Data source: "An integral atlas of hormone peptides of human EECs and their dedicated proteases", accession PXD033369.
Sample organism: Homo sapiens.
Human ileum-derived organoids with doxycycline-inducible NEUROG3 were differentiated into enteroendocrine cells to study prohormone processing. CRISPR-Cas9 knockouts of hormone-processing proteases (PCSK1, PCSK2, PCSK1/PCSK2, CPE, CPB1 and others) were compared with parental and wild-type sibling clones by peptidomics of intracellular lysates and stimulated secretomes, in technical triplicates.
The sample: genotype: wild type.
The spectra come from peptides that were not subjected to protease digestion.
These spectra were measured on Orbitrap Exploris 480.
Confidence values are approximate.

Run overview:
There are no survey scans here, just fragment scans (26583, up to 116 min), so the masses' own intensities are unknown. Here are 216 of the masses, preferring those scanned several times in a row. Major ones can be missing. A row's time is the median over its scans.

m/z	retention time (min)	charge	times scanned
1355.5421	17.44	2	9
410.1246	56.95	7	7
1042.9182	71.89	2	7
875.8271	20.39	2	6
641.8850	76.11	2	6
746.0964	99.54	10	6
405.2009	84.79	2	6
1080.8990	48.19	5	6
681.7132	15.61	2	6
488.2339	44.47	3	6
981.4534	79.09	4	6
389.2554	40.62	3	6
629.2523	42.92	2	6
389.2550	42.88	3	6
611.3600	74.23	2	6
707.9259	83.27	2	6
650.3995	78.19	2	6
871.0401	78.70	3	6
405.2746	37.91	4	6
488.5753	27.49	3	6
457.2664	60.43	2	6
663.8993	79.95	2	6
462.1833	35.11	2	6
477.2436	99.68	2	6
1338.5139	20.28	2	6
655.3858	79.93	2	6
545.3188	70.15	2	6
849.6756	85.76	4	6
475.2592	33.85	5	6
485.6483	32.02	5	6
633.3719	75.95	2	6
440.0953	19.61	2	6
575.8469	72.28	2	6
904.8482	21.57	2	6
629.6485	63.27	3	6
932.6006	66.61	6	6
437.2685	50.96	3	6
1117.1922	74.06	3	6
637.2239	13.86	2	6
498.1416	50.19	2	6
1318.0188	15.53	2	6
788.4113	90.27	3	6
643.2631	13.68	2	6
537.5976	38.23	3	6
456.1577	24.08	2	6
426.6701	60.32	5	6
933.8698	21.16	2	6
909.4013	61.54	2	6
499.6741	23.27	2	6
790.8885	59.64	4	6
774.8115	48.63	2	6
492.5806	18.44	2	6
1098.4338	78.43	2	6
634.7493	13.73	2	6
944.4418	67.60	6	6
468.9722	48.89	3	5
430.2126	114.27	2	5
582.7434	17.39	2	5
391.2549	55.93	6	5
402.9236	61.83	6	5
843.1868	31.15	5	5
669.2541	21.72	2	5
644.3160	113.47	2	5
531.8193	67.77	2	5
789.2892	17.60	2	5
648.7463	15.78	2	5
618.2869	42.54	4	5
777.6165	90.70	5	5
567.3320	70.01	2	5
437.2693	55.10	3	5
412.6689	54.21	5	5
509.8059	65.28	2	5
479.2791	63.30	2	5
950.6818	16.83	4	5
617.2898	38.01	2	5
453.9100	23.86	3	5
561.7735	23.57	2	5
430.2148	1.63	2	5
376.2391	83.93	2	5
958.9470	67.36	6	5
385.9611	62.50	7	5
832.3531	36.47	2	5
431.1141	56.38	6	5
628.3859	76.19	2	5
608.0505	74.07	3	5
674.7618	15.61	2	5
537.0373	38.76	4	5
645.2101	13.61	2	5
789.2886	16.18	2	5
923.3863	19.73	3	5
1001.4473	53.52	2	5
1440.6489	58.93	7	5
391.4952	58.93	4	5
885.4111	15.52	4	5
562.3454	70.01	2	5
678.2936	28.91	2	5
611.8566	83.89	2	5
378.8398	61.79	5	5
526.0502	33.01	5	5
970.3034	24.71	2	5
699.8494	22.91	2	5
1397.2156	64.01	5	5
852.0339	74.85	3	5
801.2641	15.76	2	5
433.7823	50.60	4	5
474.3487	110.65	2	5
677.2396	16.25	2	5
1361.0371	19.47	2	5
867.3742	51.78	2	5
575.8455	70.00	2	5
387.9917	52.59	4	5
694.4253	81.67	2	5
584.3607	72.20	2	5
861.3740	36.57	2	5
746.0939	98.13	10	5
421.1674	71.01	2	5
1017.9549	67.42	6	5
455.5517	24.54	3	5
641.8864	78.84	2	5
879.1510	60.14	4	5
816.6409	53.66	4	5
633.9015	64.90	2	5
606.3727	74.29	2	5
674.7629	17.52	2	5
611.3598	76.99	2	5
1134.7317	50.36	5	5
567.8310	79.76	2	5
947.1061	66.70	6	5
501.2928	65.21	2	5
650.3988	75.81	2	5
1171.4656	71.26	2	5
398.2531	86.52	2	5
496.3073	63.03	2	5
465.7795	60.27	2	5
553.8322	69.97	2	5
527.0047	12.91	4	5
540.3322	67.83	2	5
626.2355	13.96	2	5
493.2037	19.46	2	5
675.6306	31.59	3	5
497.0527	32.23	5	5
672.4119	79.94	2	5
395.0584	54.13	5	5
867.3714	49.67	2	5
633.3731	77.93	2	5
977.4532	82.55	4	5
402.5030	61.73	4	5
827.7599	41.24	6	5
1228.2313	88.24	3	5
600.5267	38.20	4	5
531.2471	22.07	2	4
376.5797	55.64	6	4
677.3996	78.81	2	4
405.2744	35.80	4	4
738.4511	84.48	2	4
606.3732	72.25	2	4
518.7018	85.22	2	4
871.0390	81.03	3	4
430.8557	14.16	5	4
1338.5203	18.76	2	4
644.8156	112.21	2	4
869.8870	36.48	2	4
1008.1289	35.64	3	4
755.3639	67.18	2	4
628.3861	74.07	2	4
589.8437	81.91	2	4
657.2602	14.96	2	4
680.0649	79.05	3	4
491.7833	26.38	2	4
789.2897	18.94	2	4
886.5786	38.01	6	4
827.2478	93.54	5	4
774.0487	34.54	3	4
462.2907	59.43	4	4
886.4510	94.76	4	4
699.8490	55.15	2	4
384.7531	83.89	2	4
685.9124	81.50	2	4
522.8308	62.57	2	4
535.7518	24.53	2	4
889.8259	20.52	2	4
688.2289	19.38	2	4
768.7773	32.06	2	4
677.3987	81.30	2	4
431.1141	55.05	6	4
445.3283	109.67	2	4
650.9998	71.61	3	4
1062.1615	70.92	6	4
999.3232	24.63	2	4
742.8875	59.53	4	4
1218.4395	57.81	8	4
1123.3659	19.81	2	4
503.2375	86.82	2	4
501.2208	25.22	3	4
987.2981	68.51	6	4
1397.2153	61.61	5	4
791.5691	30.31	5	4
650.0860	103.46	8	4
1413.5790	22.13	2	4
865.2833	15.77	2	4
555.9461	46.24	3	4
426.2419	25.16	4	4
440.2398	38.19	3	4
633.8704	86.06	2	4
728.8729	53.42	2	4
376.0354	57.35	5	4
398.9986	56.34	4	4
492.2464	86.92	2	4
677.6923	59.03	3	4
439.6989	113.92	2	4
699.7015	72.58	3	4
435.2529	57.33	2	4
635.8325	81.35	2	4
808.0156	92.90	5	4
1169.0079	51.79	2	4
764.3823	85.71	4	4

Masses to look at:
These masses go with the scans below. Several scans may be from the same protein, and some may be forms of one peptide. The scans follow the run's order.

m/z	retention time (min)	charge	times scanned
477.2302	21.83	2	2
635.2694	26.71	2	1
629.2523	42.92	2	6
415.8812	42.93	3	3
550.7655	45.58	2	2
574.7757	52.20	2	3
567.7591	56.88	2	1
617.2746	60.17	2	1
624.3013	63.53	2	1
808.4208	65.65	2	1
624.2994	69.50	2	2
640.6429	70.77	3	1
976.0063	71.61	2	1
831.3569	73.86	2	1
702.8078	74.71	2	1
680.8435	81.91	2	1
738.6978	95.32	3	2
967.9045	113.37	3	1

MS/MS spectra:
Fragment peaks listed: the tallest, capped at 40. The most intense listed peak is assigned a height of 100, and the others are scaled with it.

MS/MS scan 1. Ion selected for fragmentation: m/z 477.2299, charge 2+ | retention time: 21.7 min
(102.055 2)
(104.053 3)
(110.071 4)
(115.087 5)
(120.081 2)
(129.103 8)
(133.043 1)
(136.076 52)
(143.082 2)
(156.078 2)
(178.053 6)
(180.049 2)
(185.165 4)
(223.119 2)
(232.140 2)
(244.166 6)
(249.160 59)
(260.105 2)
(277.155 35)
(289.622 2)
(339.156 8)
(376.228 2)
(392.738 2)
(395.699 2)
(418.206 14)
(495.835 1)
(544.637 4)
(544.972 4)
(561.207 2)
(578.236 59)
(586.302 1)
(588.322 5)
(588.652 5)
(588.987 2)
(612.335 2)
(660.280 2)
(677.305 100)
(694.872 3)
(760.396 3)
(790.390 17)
Top hit: YLVC[+57.0215]GERG [99%]
Source protein: Insulin (INS, P01308) (or a close relative)
Labelled peaks: 102.06 imm(E); 133.04 imm(C(cam)); 136.08 imm(Y); 232.14 y2; 249.16 a2; 260.11 int(VC[+57.0215]); 277.16 b2; 289.62 y5++; 339.16 y6++; 376.23 b3; 395.70 y7++; 418.21 y4; 561.21 y5-NH3; 578.24 y5; 660.28 y6-NH3; 677.31 y6; 790.39 y7

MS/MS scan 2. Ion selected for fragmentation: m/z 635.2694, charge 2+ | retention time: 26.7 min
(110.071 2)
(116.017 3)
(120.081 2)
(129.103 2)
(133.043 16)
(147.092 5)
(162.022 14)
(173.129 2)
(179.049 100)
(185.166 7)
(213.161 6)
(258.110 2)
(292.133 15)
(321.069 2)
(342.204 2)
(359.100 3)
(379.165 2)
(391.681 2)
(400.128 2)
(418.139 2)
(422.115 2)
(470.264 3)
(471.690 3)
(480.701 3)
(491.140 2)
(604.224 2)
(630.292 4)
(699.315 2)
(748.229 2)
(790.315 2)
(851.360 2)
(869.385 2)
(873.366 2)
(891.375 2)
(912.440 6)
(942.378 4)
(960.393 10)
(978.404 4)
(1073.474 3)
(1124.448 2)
Top hit: IVEQC[+57.0215]C[+57.0215]TSIC[+57.0215] [99%]
Source protein: Insulin (INS, P01308)
Labelled peaks: 133.04 imm(C(cam)); 179.05 y1; 185.17 a2; 213.16 b2; 258.11 int(EQ); 292.13 y2; 321.07 int(C[+57.0215]C[+57.0215]); 342.20 b3; 379.17 y3; 400.13 int(EQC[+57.0215]-H2O); 418.14 int(EQC[+57.0215]); 422.12 int(C[+57.0215]C[+57.0215]T); 470.26 b4; 630.29 b5; 790.32 b6; 873.37 b7-H2O; 891.38 b7; 960.39 b8-H2O; 978.40 b8; 1073.47 b9-H2O

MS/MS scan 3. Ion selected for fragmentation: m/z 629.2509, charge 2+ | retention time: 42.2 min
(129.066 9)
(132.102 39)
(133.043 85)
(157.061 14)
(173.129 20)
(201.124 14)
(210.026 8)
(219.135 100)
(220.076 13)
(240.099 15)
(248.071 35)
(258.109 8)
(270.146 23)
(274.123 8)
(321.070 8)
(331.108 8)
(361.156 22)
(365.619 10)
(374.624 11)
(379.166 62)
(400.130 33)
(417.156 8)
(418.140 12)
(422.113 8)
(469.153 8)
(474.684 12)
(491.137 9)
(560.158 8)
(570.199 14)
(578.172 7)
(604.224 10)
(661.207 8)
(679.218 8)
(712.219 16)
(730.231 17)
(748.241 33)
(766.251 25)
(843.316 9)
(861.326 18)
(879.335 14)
Top hit: EQC[+57.0215]C[+57.0215]TSIC[+57.0215]SL [99%]
Source protein: Insulin (INS, P01308)
Labelled peaks: 132.10 y1; 133.04 imm(C(cam)); 201.12 y2-H2O; 219.14 y2; 220.08 int(C[+57.0215]S-CO); 240.10 b2-H2O; 248.07 int(C[+57.0215]S); 258.11 b2; 274.12 int(IC[+57.0215]); 321.07 int(C[+57.0215]C[+57.0215]); 361.16 y3-H2O; 379.17 y3; 400.13 b3-H2O; 418.14 b3; 560.16 b4-H2O; 578.17 b4; 661.21 b5-H2O; 679.22 b5; 748.24 b6-H2O; 766.25 b6; 861.33 b7-H2O; 879.34 b7

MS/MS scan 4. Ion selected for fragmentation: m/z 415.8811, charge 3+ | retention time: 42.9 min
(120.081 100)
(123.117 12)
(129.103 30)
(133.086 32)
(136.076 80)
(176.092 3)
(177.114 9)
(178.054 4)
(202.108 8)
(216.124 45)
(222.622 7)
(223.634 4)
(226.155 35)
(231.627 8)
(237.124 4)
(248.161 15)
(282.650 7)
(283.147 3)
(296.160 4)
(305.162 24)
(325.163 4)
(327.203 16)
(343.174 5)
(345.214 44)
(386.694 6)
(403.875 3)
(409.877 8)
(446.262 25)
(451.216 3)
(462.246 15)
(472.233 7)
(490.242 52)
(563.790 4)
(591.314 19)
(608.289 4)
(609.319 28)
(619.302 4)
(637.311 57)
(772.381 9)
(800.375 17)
Top hit: ERGFFYTPKT [99%]
Source protein: Insulin (INS, P01308) (or a close relative)
Labelled peaks: 120.08 imm(F); 136.08 imm(Y); 223.63 y4++; 226.16 int(PK); 248.16 y2; 296.16 y5-H2O++; 325.16 b3-H2O; 327.20 y3-H2O; 343.17 b3; 345.21 y3; 409.88 prec-H2O+++; 446.26 y4; 451.22 b7++; 462.25 a4; 472.23 b4-H2O; 490.24 b4; 563.79 b9++; 591.31 y5-H2O; 609.32 a5; 619.30 b5-H2O; 637.31 b5; 772.38 a6; 800.38 b6

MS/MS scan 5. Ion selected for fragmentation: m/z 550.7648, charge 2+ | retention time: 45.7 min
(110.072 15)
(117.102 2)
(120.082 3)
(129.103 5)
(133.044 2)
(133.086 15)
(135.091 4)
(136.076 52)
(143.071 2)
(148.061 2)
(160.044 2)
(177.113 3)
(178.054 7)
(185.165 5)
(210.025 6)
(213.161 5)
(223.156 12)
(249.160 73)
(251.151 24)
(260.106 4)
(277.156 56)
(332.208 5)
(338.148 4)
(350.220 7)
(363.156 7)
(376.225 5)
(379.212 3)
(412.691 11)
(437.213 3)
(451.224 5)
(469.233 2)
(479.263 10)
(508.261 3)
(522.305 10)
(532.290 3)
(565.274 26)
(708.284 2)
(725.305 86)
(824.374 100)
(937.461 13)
Compared with scan 1, this peptide measures about 147.07 Da heavier. Recurring here: scan 1's b2 and b3. Moved by the same mass, divided by the ion's charge: that scan's y2 to 379.21 (y3 here), y4 to 565.27 (y5 here), y5 to 725.31 (y6 here), y5++ to 363.16 (y6++ here), y6 to 824.37 (y7 here).
Top hit: YLVC[+57.0215]GERGF [99%]
Source protein: Insulin (INS, P01308) (or a close relative)
Labelled peaks: 120.08 imm(F); 133.04 imm(C(cam)); 136.08 imm(Y); 185.17 int(LV-CO); 213.16 int(LV); 249.16 a2; 260.11 int(VC[+57.0215]); 277.16 b2; 363.16 y6++; 376.23 b3; 379.21 y3; 412.69 y7++; 469.23 y8++; 565.27 y5; 708.28 y6-NH3; 725.31 y6; 824.37 y7; 937.46 y8

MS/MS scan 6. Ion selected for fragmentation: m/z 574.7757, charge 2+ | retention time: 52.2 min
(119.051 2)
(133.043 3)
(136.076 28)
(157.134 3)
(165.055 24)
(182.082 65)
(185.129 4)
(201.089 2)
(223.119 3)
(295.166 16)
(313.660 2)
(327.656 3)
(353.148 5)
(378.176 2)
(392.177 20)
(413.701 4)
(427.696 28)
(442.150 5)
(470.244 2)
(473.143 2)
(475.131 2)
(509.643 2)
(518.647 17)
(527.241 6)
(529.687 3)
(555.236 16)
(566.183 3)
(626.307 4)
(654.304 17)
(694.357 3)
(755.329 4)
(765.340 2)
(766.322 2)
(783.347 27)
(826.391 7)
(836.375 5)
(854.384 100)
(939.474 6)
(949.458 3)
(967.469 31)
Top hit: C[+57.0215]GSHLVEALY [99%]
Source protein: Insulin (INS, P01308) (or a close relative)
Labelled peaks: 133.04 a1; 136.08 imm(Y); 157.13 int(AL-CO); 182.08 y1; 185.13 int(AL); 201.09 int(EA); 295.17 y2; 327.66 b6++; 392.18 b7++; 427.70 b8++; 442.15 b4; 527.24 a5; 555.24 b5; 626.31 a6; 654.30 b6; 765.34 b7-H2O; 783.35 b7; 826.39 a8; 836.38 b8-H2O; 854.38 b8; 939.47 a9; 949.46 b9-H2O; 967.47 b9

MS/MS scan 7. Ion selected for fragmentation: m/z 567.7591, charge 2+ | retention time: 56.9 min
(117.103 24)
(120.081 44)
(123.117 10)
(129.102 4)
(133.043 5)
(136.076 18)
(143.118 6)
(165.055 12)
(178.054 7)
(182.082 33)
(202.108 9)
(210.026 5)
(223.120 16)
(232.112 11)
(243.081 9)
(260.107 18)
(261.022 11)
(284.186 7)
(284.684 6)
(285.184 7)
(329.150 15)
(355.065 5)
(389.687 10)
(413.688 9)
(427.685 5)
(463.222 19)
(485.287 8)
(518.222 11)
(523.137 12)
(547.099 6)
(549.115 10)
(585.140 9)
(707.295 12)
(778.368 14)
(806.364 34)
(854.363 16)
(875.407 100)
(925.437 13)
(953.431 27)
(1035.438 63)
Top hit: VC[+57.0215]GERGFFY [99%]
Source protein: Insulin (INS, P01308) (or a close relative)
Labelled peaks: 120.08 imm(F); 133.04 imm(C(cam)); 136.08 imm(Y); 182.08 y1; 232.11 a2; 260.11 b2; 329.15 y2; 518.22 y8++; 778.37 a7; 806.36 b7; 875.41 y7; 925.44 a8; 953.43 b8; 1035.44 y8

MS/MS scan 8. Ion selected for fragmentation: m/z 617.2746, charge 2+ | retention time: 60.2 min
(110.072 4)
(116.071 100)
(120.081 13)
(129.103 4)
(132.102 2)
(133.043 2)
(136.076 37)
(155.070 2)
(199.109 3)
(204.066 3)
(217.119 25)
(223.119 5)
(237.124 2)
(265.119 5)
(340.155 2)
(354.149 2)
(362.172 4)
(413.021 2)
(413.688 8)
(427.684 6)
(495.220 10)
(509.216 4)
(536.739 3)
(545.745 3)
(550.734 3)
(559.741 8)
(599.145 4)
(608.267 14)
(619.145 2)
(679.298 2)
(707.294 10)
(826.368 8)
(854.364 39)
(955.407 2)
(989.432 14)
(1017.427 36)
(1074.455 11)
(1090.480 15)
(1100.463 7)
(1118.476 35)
Top hit: C[+57.0215]GERGFFYTP [90%]
Source protein: Insulin (INS, P01308) (or a close relative)
Labelled peaks: 116.07 y1; 120.08 imm(F); 133.04 a1; 136.08 imm(Y); 199.11 y2-H2O; 217.12 y2; 237.12 int(YT-CO); 265.12 int(YT); 354.15 b6++; 362.17 y3-H2O; 427.68 b7++; 509.22 b8++; 550.73 b9-H2O++; 559.74 b9++; 608.27 prec-H2O++; 679.30 a6; 707.29 b6; 826.37 a7; 854.36 b7; 989.43 a8; 1017.43 b8; 1090.48 a9; 1100.46 b9-H2O; 1118.48 b9

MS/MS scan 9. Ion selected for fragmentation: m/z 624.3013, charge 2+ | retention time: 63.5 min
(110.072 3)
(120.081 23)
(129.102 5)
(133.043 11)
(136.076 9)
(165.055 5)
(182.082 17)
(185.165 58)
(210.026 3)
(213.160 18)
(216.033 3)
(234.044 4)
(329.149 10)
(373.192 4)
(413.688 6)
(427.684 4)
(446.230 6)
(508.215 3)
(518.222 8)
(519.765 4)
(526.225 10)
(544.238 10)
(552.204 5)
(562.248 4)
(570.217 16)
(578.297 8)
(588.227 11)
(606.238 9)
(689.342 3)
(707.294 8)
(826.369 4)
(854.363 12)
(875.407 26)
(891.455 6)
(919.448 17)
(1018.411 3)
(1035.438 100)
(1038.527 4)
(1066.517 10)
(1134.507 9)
Compared with scan 7, the neutral mass is about 113.08 Da heavier. The peaks in common include scan 7's y1, y2, y7, y8 and y8++. Moved by the same mass: that scan's b2 to 373.19 (b3 here), b7 to 919.45 (b8 here), b8 to 1066.52 (b9 here).
Top hit: LVC[+57.0215]GERGFFY [99%]
Source protein: Insulin (INS, P01308) (or a close relative)
Labelled peaks: 120.08 imm(F); 133.04 imm(C(cam)); 136.08 imm(Y); 182.08 y1; 185.17 a2; 213.16 b2; 329.15 y2; 373.19 b3; 518.22 y8++; 689.34 y5; 875.41 y7; 891.46 a8; 919.45 b8; 1018.41 y8-NH3; 1035.44 y8; 1038.53 a9; 1066.52 b9; 1134.51 y9

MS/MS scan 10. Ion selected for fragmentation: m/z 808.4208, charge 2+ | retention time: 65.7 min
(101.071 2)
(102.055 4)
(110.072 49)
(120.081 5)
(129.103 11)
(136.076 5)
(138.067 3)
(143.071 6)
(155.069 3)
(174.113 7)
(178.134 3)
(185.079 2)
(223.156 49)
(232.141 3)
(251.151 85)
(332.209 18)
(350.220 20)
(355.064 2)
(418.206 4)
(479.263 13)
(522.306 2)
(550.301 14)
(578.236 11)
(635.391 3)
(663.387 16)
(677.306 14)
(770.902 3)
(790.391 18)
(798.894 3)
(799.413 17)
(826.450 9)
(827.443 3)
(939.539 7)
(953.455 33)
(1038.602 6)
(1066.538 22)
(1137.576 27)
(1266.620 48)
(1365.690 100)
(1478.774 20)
Relative to scan 1, this peptide measures about 662.38 Da heavier. Recurring here: that scan's y2, y4, y5, y6 and y7. Shifted by that mass: scan 1's b2 to 939.54 (b8 here), b3 to 1038.60 (b9 here).
Top hit: HLVEALYLVC[+57.0215]GERG [99%]
Source protein: Insulin (INS, P01308) (or a close relative)
Labelled peaks: 102.06 imm(E); 110.07 imm(H); 136.08 imm(Y); 223.16 a2; 232.14 y2; 251.15 b2; 332.21 b3-H2O; 350.22 b3; 418.21 y4; 479.26 b4; 522.31 a5; 550.30 b5; 578.24 y5; 635.39 a6; 663.39 b6; 677.31 y6; 770.90 b13++; 790.39 y7; 799.41 prec-H2O++; 826.45 b7; 939.54 b8; 953.46 y8; 1038.60 b9; 1066.54 y9; 1137.58 y10; 1266.62 y11; 1365.69 y12; 1478.77 y13

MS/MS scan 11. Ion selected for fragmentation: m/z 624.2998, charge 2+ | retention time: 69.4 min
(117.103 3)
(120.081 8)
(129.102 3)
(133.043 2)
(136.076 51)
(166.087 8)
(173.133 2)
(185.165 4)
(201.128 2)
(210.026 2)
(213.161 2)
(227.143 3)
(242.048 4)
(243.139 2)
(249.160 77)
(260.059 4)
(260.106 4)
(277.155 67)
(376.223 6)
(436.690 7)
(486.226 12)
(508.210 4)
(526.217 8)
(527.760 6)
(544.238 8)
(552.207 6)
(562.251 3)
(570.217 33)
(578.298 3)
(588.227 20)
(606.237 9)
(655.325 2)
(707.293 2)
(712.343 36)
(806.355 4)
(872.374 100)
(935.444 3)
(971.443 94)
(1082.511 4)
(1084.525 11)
Compared with scan 5, the neutral mass is about 147.07 Da heavier. The peaks in common include scan 5's b2 and b3. Shifted by that mass, divided by the ion's charge: that scan's y5 to 712.34 (y6 here), y6 to 872.37 (y7 here), y6++ to 436.69 (y7++ here), y7 to 971.44 (y8 here), y7++ to 486.23 (y8++ here).
Top hit: YLVC[+57.0215]GERGFF [99%]
Source protein: Insulin (INS, P01308) (or a close relative)
Labelled peaks: 120.08 imm(F); 133.04 imm(C(cam)); 136.08 imm(Y); 166.09 y1; 185.17 int(LV-CO); 213.16 int(LV); 249.16 a2; 260.11 int(VC[+57.0215]); 277.16 b2; 376.22 b3; 436.69 y7++; 486.23 y8++; 655.33 y5; 712.34 y6; 872.37 y7; 935.44 b8; 971.44 y8; 1082.51 b9; 1084.53 y9

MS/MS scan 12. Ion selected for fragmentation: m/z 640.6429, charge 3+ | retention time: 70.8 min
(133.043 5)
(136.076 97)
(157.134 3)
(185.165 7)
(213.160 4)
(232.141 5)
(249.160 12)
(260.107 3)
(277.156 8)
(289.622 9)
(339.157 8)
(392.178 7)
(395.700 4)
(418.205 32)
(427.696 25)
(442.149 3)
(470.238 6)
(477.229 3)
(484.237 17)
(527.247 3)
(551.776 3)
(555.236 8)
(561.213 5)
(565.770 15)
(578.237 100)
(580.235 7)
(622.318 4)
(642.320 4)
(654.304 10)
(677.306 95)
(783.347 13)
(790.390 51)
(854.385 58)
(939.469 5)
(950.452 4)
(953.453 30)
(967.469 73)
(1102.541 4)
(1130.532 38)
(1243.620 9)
Relative to scan 10, the neutral mass is about 304.08 Da heavier. Recurring here: that scan's y2, y4, y5, y6, y7 and y8. Moved by the same mass: scan 10's b2 to 555.24 (b5 here), b3 to 654.30 (b6 here), b4 to 783.35 (b7 here), b5 to 854.39 (b8 here), b6 to 967.47 (b9 here).
Top hit: C[+57.0215]GSHLVEALYLVC[+57.0215]GERG [99%]
Source protein: Insulin (INS, P01308) (or a close relative)
Labelled peaks: 133.04 a1; 136.08 imm(Y); 185.17 int(LV-CO); 213.16 int(LV); 232.14 y2; 249.16 int(LY-CO); 260.11 int(VC[+57.0215]); 277.16 int(LY); 289.62 y5++; 339.16 y6++; 392.18 b7++; 395.70 y7++; 418.21 y4; 427.70 b8++; 442.15 b4; 477.23 y8++; 484.24 b9++; 555.24 b5; 561.21 y5-NH3; 565.77 b10++; 578.24 y5; 622.32 b11++; 654.30 b6; 677.31 y6; 783.35 b7; 790.39 y7; 854.39 b8; 939.47 a9; 953.45 y8; 967.47 b9; 1102.54 a10; 1130.53 b10; 1243.62 b11

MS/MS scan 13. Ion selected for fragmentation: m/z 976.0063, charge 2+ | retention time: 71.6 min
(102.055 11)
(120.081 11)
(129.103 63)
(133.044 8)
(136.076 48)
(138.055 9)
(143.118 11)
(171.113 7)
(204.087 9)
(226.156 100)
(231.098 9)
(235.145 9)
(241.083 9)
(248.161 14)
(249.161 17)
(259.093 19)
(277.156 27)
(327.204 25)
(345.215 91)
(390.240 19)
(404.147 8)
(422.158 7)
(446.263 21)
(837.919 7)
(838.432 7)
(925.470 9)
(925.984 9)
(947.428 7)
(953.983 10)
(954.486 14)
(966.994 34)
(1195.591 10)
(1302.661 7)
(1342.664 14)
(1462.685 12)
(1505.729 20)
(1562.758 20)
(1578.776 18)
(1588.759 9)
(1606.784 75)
Against scan 4, the neutral mass is about 705.38 Da heavier. Shared peaks include that scan's y2, y3 and y4. Shifted by that mass: scan 4's b5 to 1342.66 (b11 here), b6 to 1505.73 (b12 here).
Top hit: LYLVC[+57.0215]GERGFFYTPKT [90%]
Source protein: Insulin (INS, P01308) (or a close relative)
Labelled peaks: 102.06 y1-H2O; 120.08 imm(F); 133.04 imm(C(cam)); 136.08 imm(Y); 226.16 int(PK); 248.16 y2; 249.16 a2; 277.16 b2; 327.20 y3-H2O; 345.22 y3; 390.24 b3; 446.26 y4; 837.92 y14++; 966.99 prec-H2O++; 1195.59 b10; 1302.66 y11; 1342.66 b11; 1462.69 y12; 1505.73 b12; 1578.78 a13; 1588.76 b13-H2O; 1606.78 b13

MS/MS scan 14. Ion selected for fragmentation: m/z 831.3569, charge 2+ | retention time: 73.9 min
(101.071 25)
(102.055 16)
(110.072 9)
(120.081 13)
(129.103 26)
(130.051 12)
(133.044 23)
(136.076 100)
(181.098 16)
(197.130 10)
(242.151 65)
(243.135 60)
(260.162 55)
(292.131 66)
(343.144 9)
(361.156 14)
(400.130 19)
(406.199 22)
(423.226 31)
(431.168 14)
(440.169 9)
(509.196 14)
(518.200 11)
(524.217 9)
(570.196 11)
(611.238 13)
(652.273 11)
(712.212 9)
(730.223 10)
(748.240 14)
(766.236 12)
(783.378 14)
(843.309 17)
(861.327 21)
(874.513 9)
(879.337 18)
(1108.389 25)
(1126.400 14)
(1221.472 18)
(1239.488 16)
Top hit: EQC[+57.0215]C[+57.0215]TSIC[+57.0215]SLYQL [90%]
Source protein: Insulin (INS, P01308)
Labelled peaks: 101.07 imm(Q); 102.06 a1; 133.04 imm(C(cam)); 136.08 imm(Y); 242.15 y2-H2O; 243.14 y2-NH3; 260.16 y2; 292.13 int(YQ); 343.14 int(SIC[+57.0215]-H2O); 361.16 int(SIC[+57.0215]); 400.13 b3-H2O; 406.20 y3-NH3; 423.23 y3; 524.22 int(C[+57.0215]SLY); 748.24 b6-H2O; 783.38 y6; 861.33 b7-H2O; 879.34 b7; 1108.39 b9-H2O; 1126.40 b9; 1221.47 b10-H2O; 1239.49 b10

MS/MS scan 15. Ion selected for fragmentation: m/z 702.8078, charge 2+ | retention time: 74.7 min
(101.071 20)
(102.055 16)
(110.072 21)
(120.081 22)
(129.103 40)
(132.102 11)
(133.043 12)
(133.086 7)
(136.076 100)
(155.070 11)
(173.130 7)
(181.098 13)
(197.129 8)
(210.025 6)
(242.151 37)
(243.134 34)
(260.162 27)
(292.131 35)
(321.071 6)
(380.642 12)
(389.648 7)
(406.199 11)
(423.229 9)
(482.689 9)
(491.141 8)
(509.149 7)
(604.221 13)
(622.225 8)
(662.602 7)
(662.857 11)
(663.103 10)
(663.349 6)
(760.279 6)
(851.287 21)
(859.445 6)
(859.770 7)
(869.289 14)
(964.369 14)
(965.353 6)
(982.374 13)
Against scan 14, this peptide measures about 257.10 Da lighter. The peaks in common include scan 14's y2 and y3. Moved by the same mass: that scan's b7 to 622.23 (b5 here), b9 to 869.29 (b7 here), b10 to 982.37 (b8 here).
Top hit: C[+57.0215]C[+57.0215]TSIC[+57.0215]SLYQL [90%]
Source protein: Insulin (INS, P01308)
Labelled peaks: 101.07 imm(Q); 132.10 y1; 133.04 a1; 136.08 imm(Y); 242.15 y2-H2O; 243.13 y2-NH3; 260.16 y2; 292.13 int(YQ); 321.07 b2; 406.20 y3-NH3; 423.23 y3; 491.14 b4-H2O; 509.15 b4; 604.22 b5-H2O; 622.23 b5; 851.29 b7-H2O; 869.29 b7; 964.37 b8-H2O; 982.37 b8

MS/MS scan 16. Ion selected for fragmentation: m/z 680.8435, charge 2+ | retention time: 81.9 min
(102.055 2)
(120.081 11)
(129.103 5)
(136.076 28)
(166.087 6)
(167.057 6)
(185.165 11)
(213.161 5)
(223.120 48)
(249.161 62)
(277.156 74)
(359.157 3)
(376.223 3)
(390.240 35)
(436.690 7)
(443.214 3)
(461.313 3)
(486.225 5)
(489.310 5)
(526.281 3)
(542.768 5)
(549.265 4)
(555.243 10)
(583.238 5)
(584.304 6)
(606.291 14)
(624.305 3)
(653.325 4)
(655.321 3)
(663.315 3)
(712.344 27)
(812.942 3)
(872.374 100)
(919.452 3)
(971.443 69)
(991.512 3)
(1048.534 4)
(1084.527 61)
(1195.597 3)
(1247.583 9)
Relative to scan 11, the neutral mass is about 113.09 Da heavier. The peaks in common include that scan's y1, y5, y6, y7, y7++, y8, y8++ and y9. Moved by the same mass: scan 11's b2 to 390.24 (b3 here), b3 to 489.31 (b4 here), b8 to 1048.53 (b9 here), b9 to 1195.60 (b10 here).
Top hit: LYLVC[+57.0215]GERGFF [99%]
Source protein: Insulin (INS, P01308) (or a close relative)
Labelled peaks: 102.06 imm(E); 120.08 imm(F); 136.08 imm(Y); 166.09 y1; 185.17 int(LV-CO); 213.16 int(LV); 249.16 a2; 277.16 b2; 376.22 int(YLV); 390.24 b3; 436.69 y7++; 461.31 a4; 486.23 y8++; 489.31 b4; 526.28 y4; 542.77 y9++; 624.31 y10++; 655.32 y5; 712.34 y6; 872.37 y7; 971.44 y8; 991.51 b8; 1048.53 b9; 1084.53 y9; 1195.60 b10; 1247.58 y10

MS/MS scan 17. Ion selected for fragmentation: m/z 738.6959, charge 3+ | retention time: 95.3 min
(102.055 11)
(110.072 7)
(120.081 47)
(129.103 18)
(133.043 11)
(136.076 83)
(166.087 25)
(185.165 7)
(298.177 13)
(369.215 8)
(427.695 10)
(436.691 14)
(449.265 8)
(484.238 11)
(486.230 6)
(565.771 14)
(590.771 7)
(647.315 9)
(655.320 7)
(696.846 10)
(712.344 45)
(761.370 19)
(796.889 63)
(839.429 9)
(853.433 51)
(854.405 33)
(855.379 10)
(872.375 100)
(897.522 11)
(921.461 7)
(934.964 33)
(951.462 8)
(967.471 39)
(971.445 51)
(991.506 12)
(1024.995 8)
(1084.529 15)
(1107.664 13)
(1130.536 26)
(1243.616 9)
Relative to scan 12, the neutral mass is about 294.16 Da heavier. Recurring here: scan 12's b8++, b9, b9++, b10, b10++ and b11. Shifted by that mass, divided by the ion's charge: scan 12's y5 to 872.38 (y7 here), y5++ to 436.69 (y7++ here), y6 to 971.45 (y8 here), y6++ to 486.23 (y8++ here), y7 to 1084.53 (y9 here).
Top hit: C[+57.0215]GSHLVEALYLVC[+57.0215]GERGFF [90%]
Source protein: Insulin (INS, P01308) (or a close relative)
Labelled peaks: 102.06 imm(E); 110.07 imm(H); 120.08 imm(F); 133.04 a1; 136.08 imm(Y); 166.09 y1; 427.70 b8++; 436.69 y7++; 484.24 b9++; 486.23 y8++; 565.77 b10++; 655.32 y5; 712.34 y6; 872.38 y7; 951.46 b17++; 967.47 b9; 971.45 y8; 1025.00 b18++; 1084.53 y9; 1130.54 b10; 1243.62 b11

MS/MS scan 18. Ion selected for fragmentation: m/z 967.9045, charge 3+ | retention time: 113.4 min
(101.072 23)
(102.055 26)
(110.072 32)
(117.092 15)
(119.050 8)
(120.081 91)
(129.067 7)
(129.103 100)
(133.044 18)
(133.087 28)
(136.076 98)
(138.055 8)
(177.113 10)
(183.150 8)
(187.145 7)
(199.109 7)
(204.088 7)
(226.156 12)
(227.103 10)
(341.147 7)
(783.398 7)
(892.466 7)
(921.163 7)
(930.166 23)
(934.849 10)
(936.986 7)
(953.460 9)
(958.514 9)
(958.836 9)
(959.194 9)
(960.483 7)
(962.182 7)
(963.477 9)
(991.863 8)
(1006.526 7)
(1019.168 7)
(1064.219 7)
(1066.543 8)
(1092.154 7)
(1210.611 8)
Top hit: unassigned

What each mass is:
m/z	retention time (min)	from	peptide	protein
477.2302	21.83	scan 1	YLVC[+57.0215]GERG	INS (or a close relative)
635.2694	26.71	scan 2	IVEQC[+57.0215]C[+57.0215]TSIC[+57.0215]	INS
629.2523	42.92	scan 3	EQC[+57.0215]C[+57.0215]TSIC[+57.0215]SL	INS
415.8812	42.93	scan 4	ERGFFYTPKT	INS (or a close relative)
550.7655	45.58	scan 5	YLVC[+57.0215]GERGF	INS (or a close relative)
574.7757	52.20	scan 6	C[+57.0215]GSHLVEALY	INS (or a close relative)
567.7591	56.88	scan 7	VC[+57.0215]GERGFFY	INS (or a close relative)
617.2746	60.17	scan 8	C[+57.0215]GERGFFYTP	INS (or a close relative)
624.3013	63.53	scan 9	LVC[+57.0215]GERGFFY	INS (or a close relative)
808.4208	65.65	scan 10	HLVEALYLVC[+57.0215]GERG	INS (or a close relative)
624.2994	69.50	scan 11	YLVC[+57.0215]GERGFF	INS (or a close relative)
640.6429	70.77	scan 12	C[+57.0215]GSHLVEALYLVC[+57.0215]GERG	INS (or a close relative)
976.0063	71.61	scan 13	LYLVC[+57.0215]GERGFFYTPKT	INS (or a close relative)
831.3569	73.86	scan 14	EQC[+57.0215]C[+57.0215]TSIC[+57.0215]SLYQL	INS
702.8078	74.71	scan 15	C[+57.0215]C[+57.0215]TSIC[+57.0215]SLYQL	INS
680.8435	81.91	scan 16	LYLVC[+57.0215]GERGFF	INS (or a close relative)
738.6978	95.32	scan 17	C[+57.0215]GSHLVEALYLVC[+57.0215]GERGFF	INS (or a close relative)
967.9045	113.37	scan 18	unknown	-

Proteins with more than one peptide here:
- Scans 1, 2, 3, 4, 5, 6, 7, 8, 9, 10, 11, 12, 13, 14, 15, 16 and 17: 17 peptides of Insulin (INS, P01308). These scans cover residues 31-54 and 91-105 of its 110 residues. 13 of the peptides could also come from a close relative.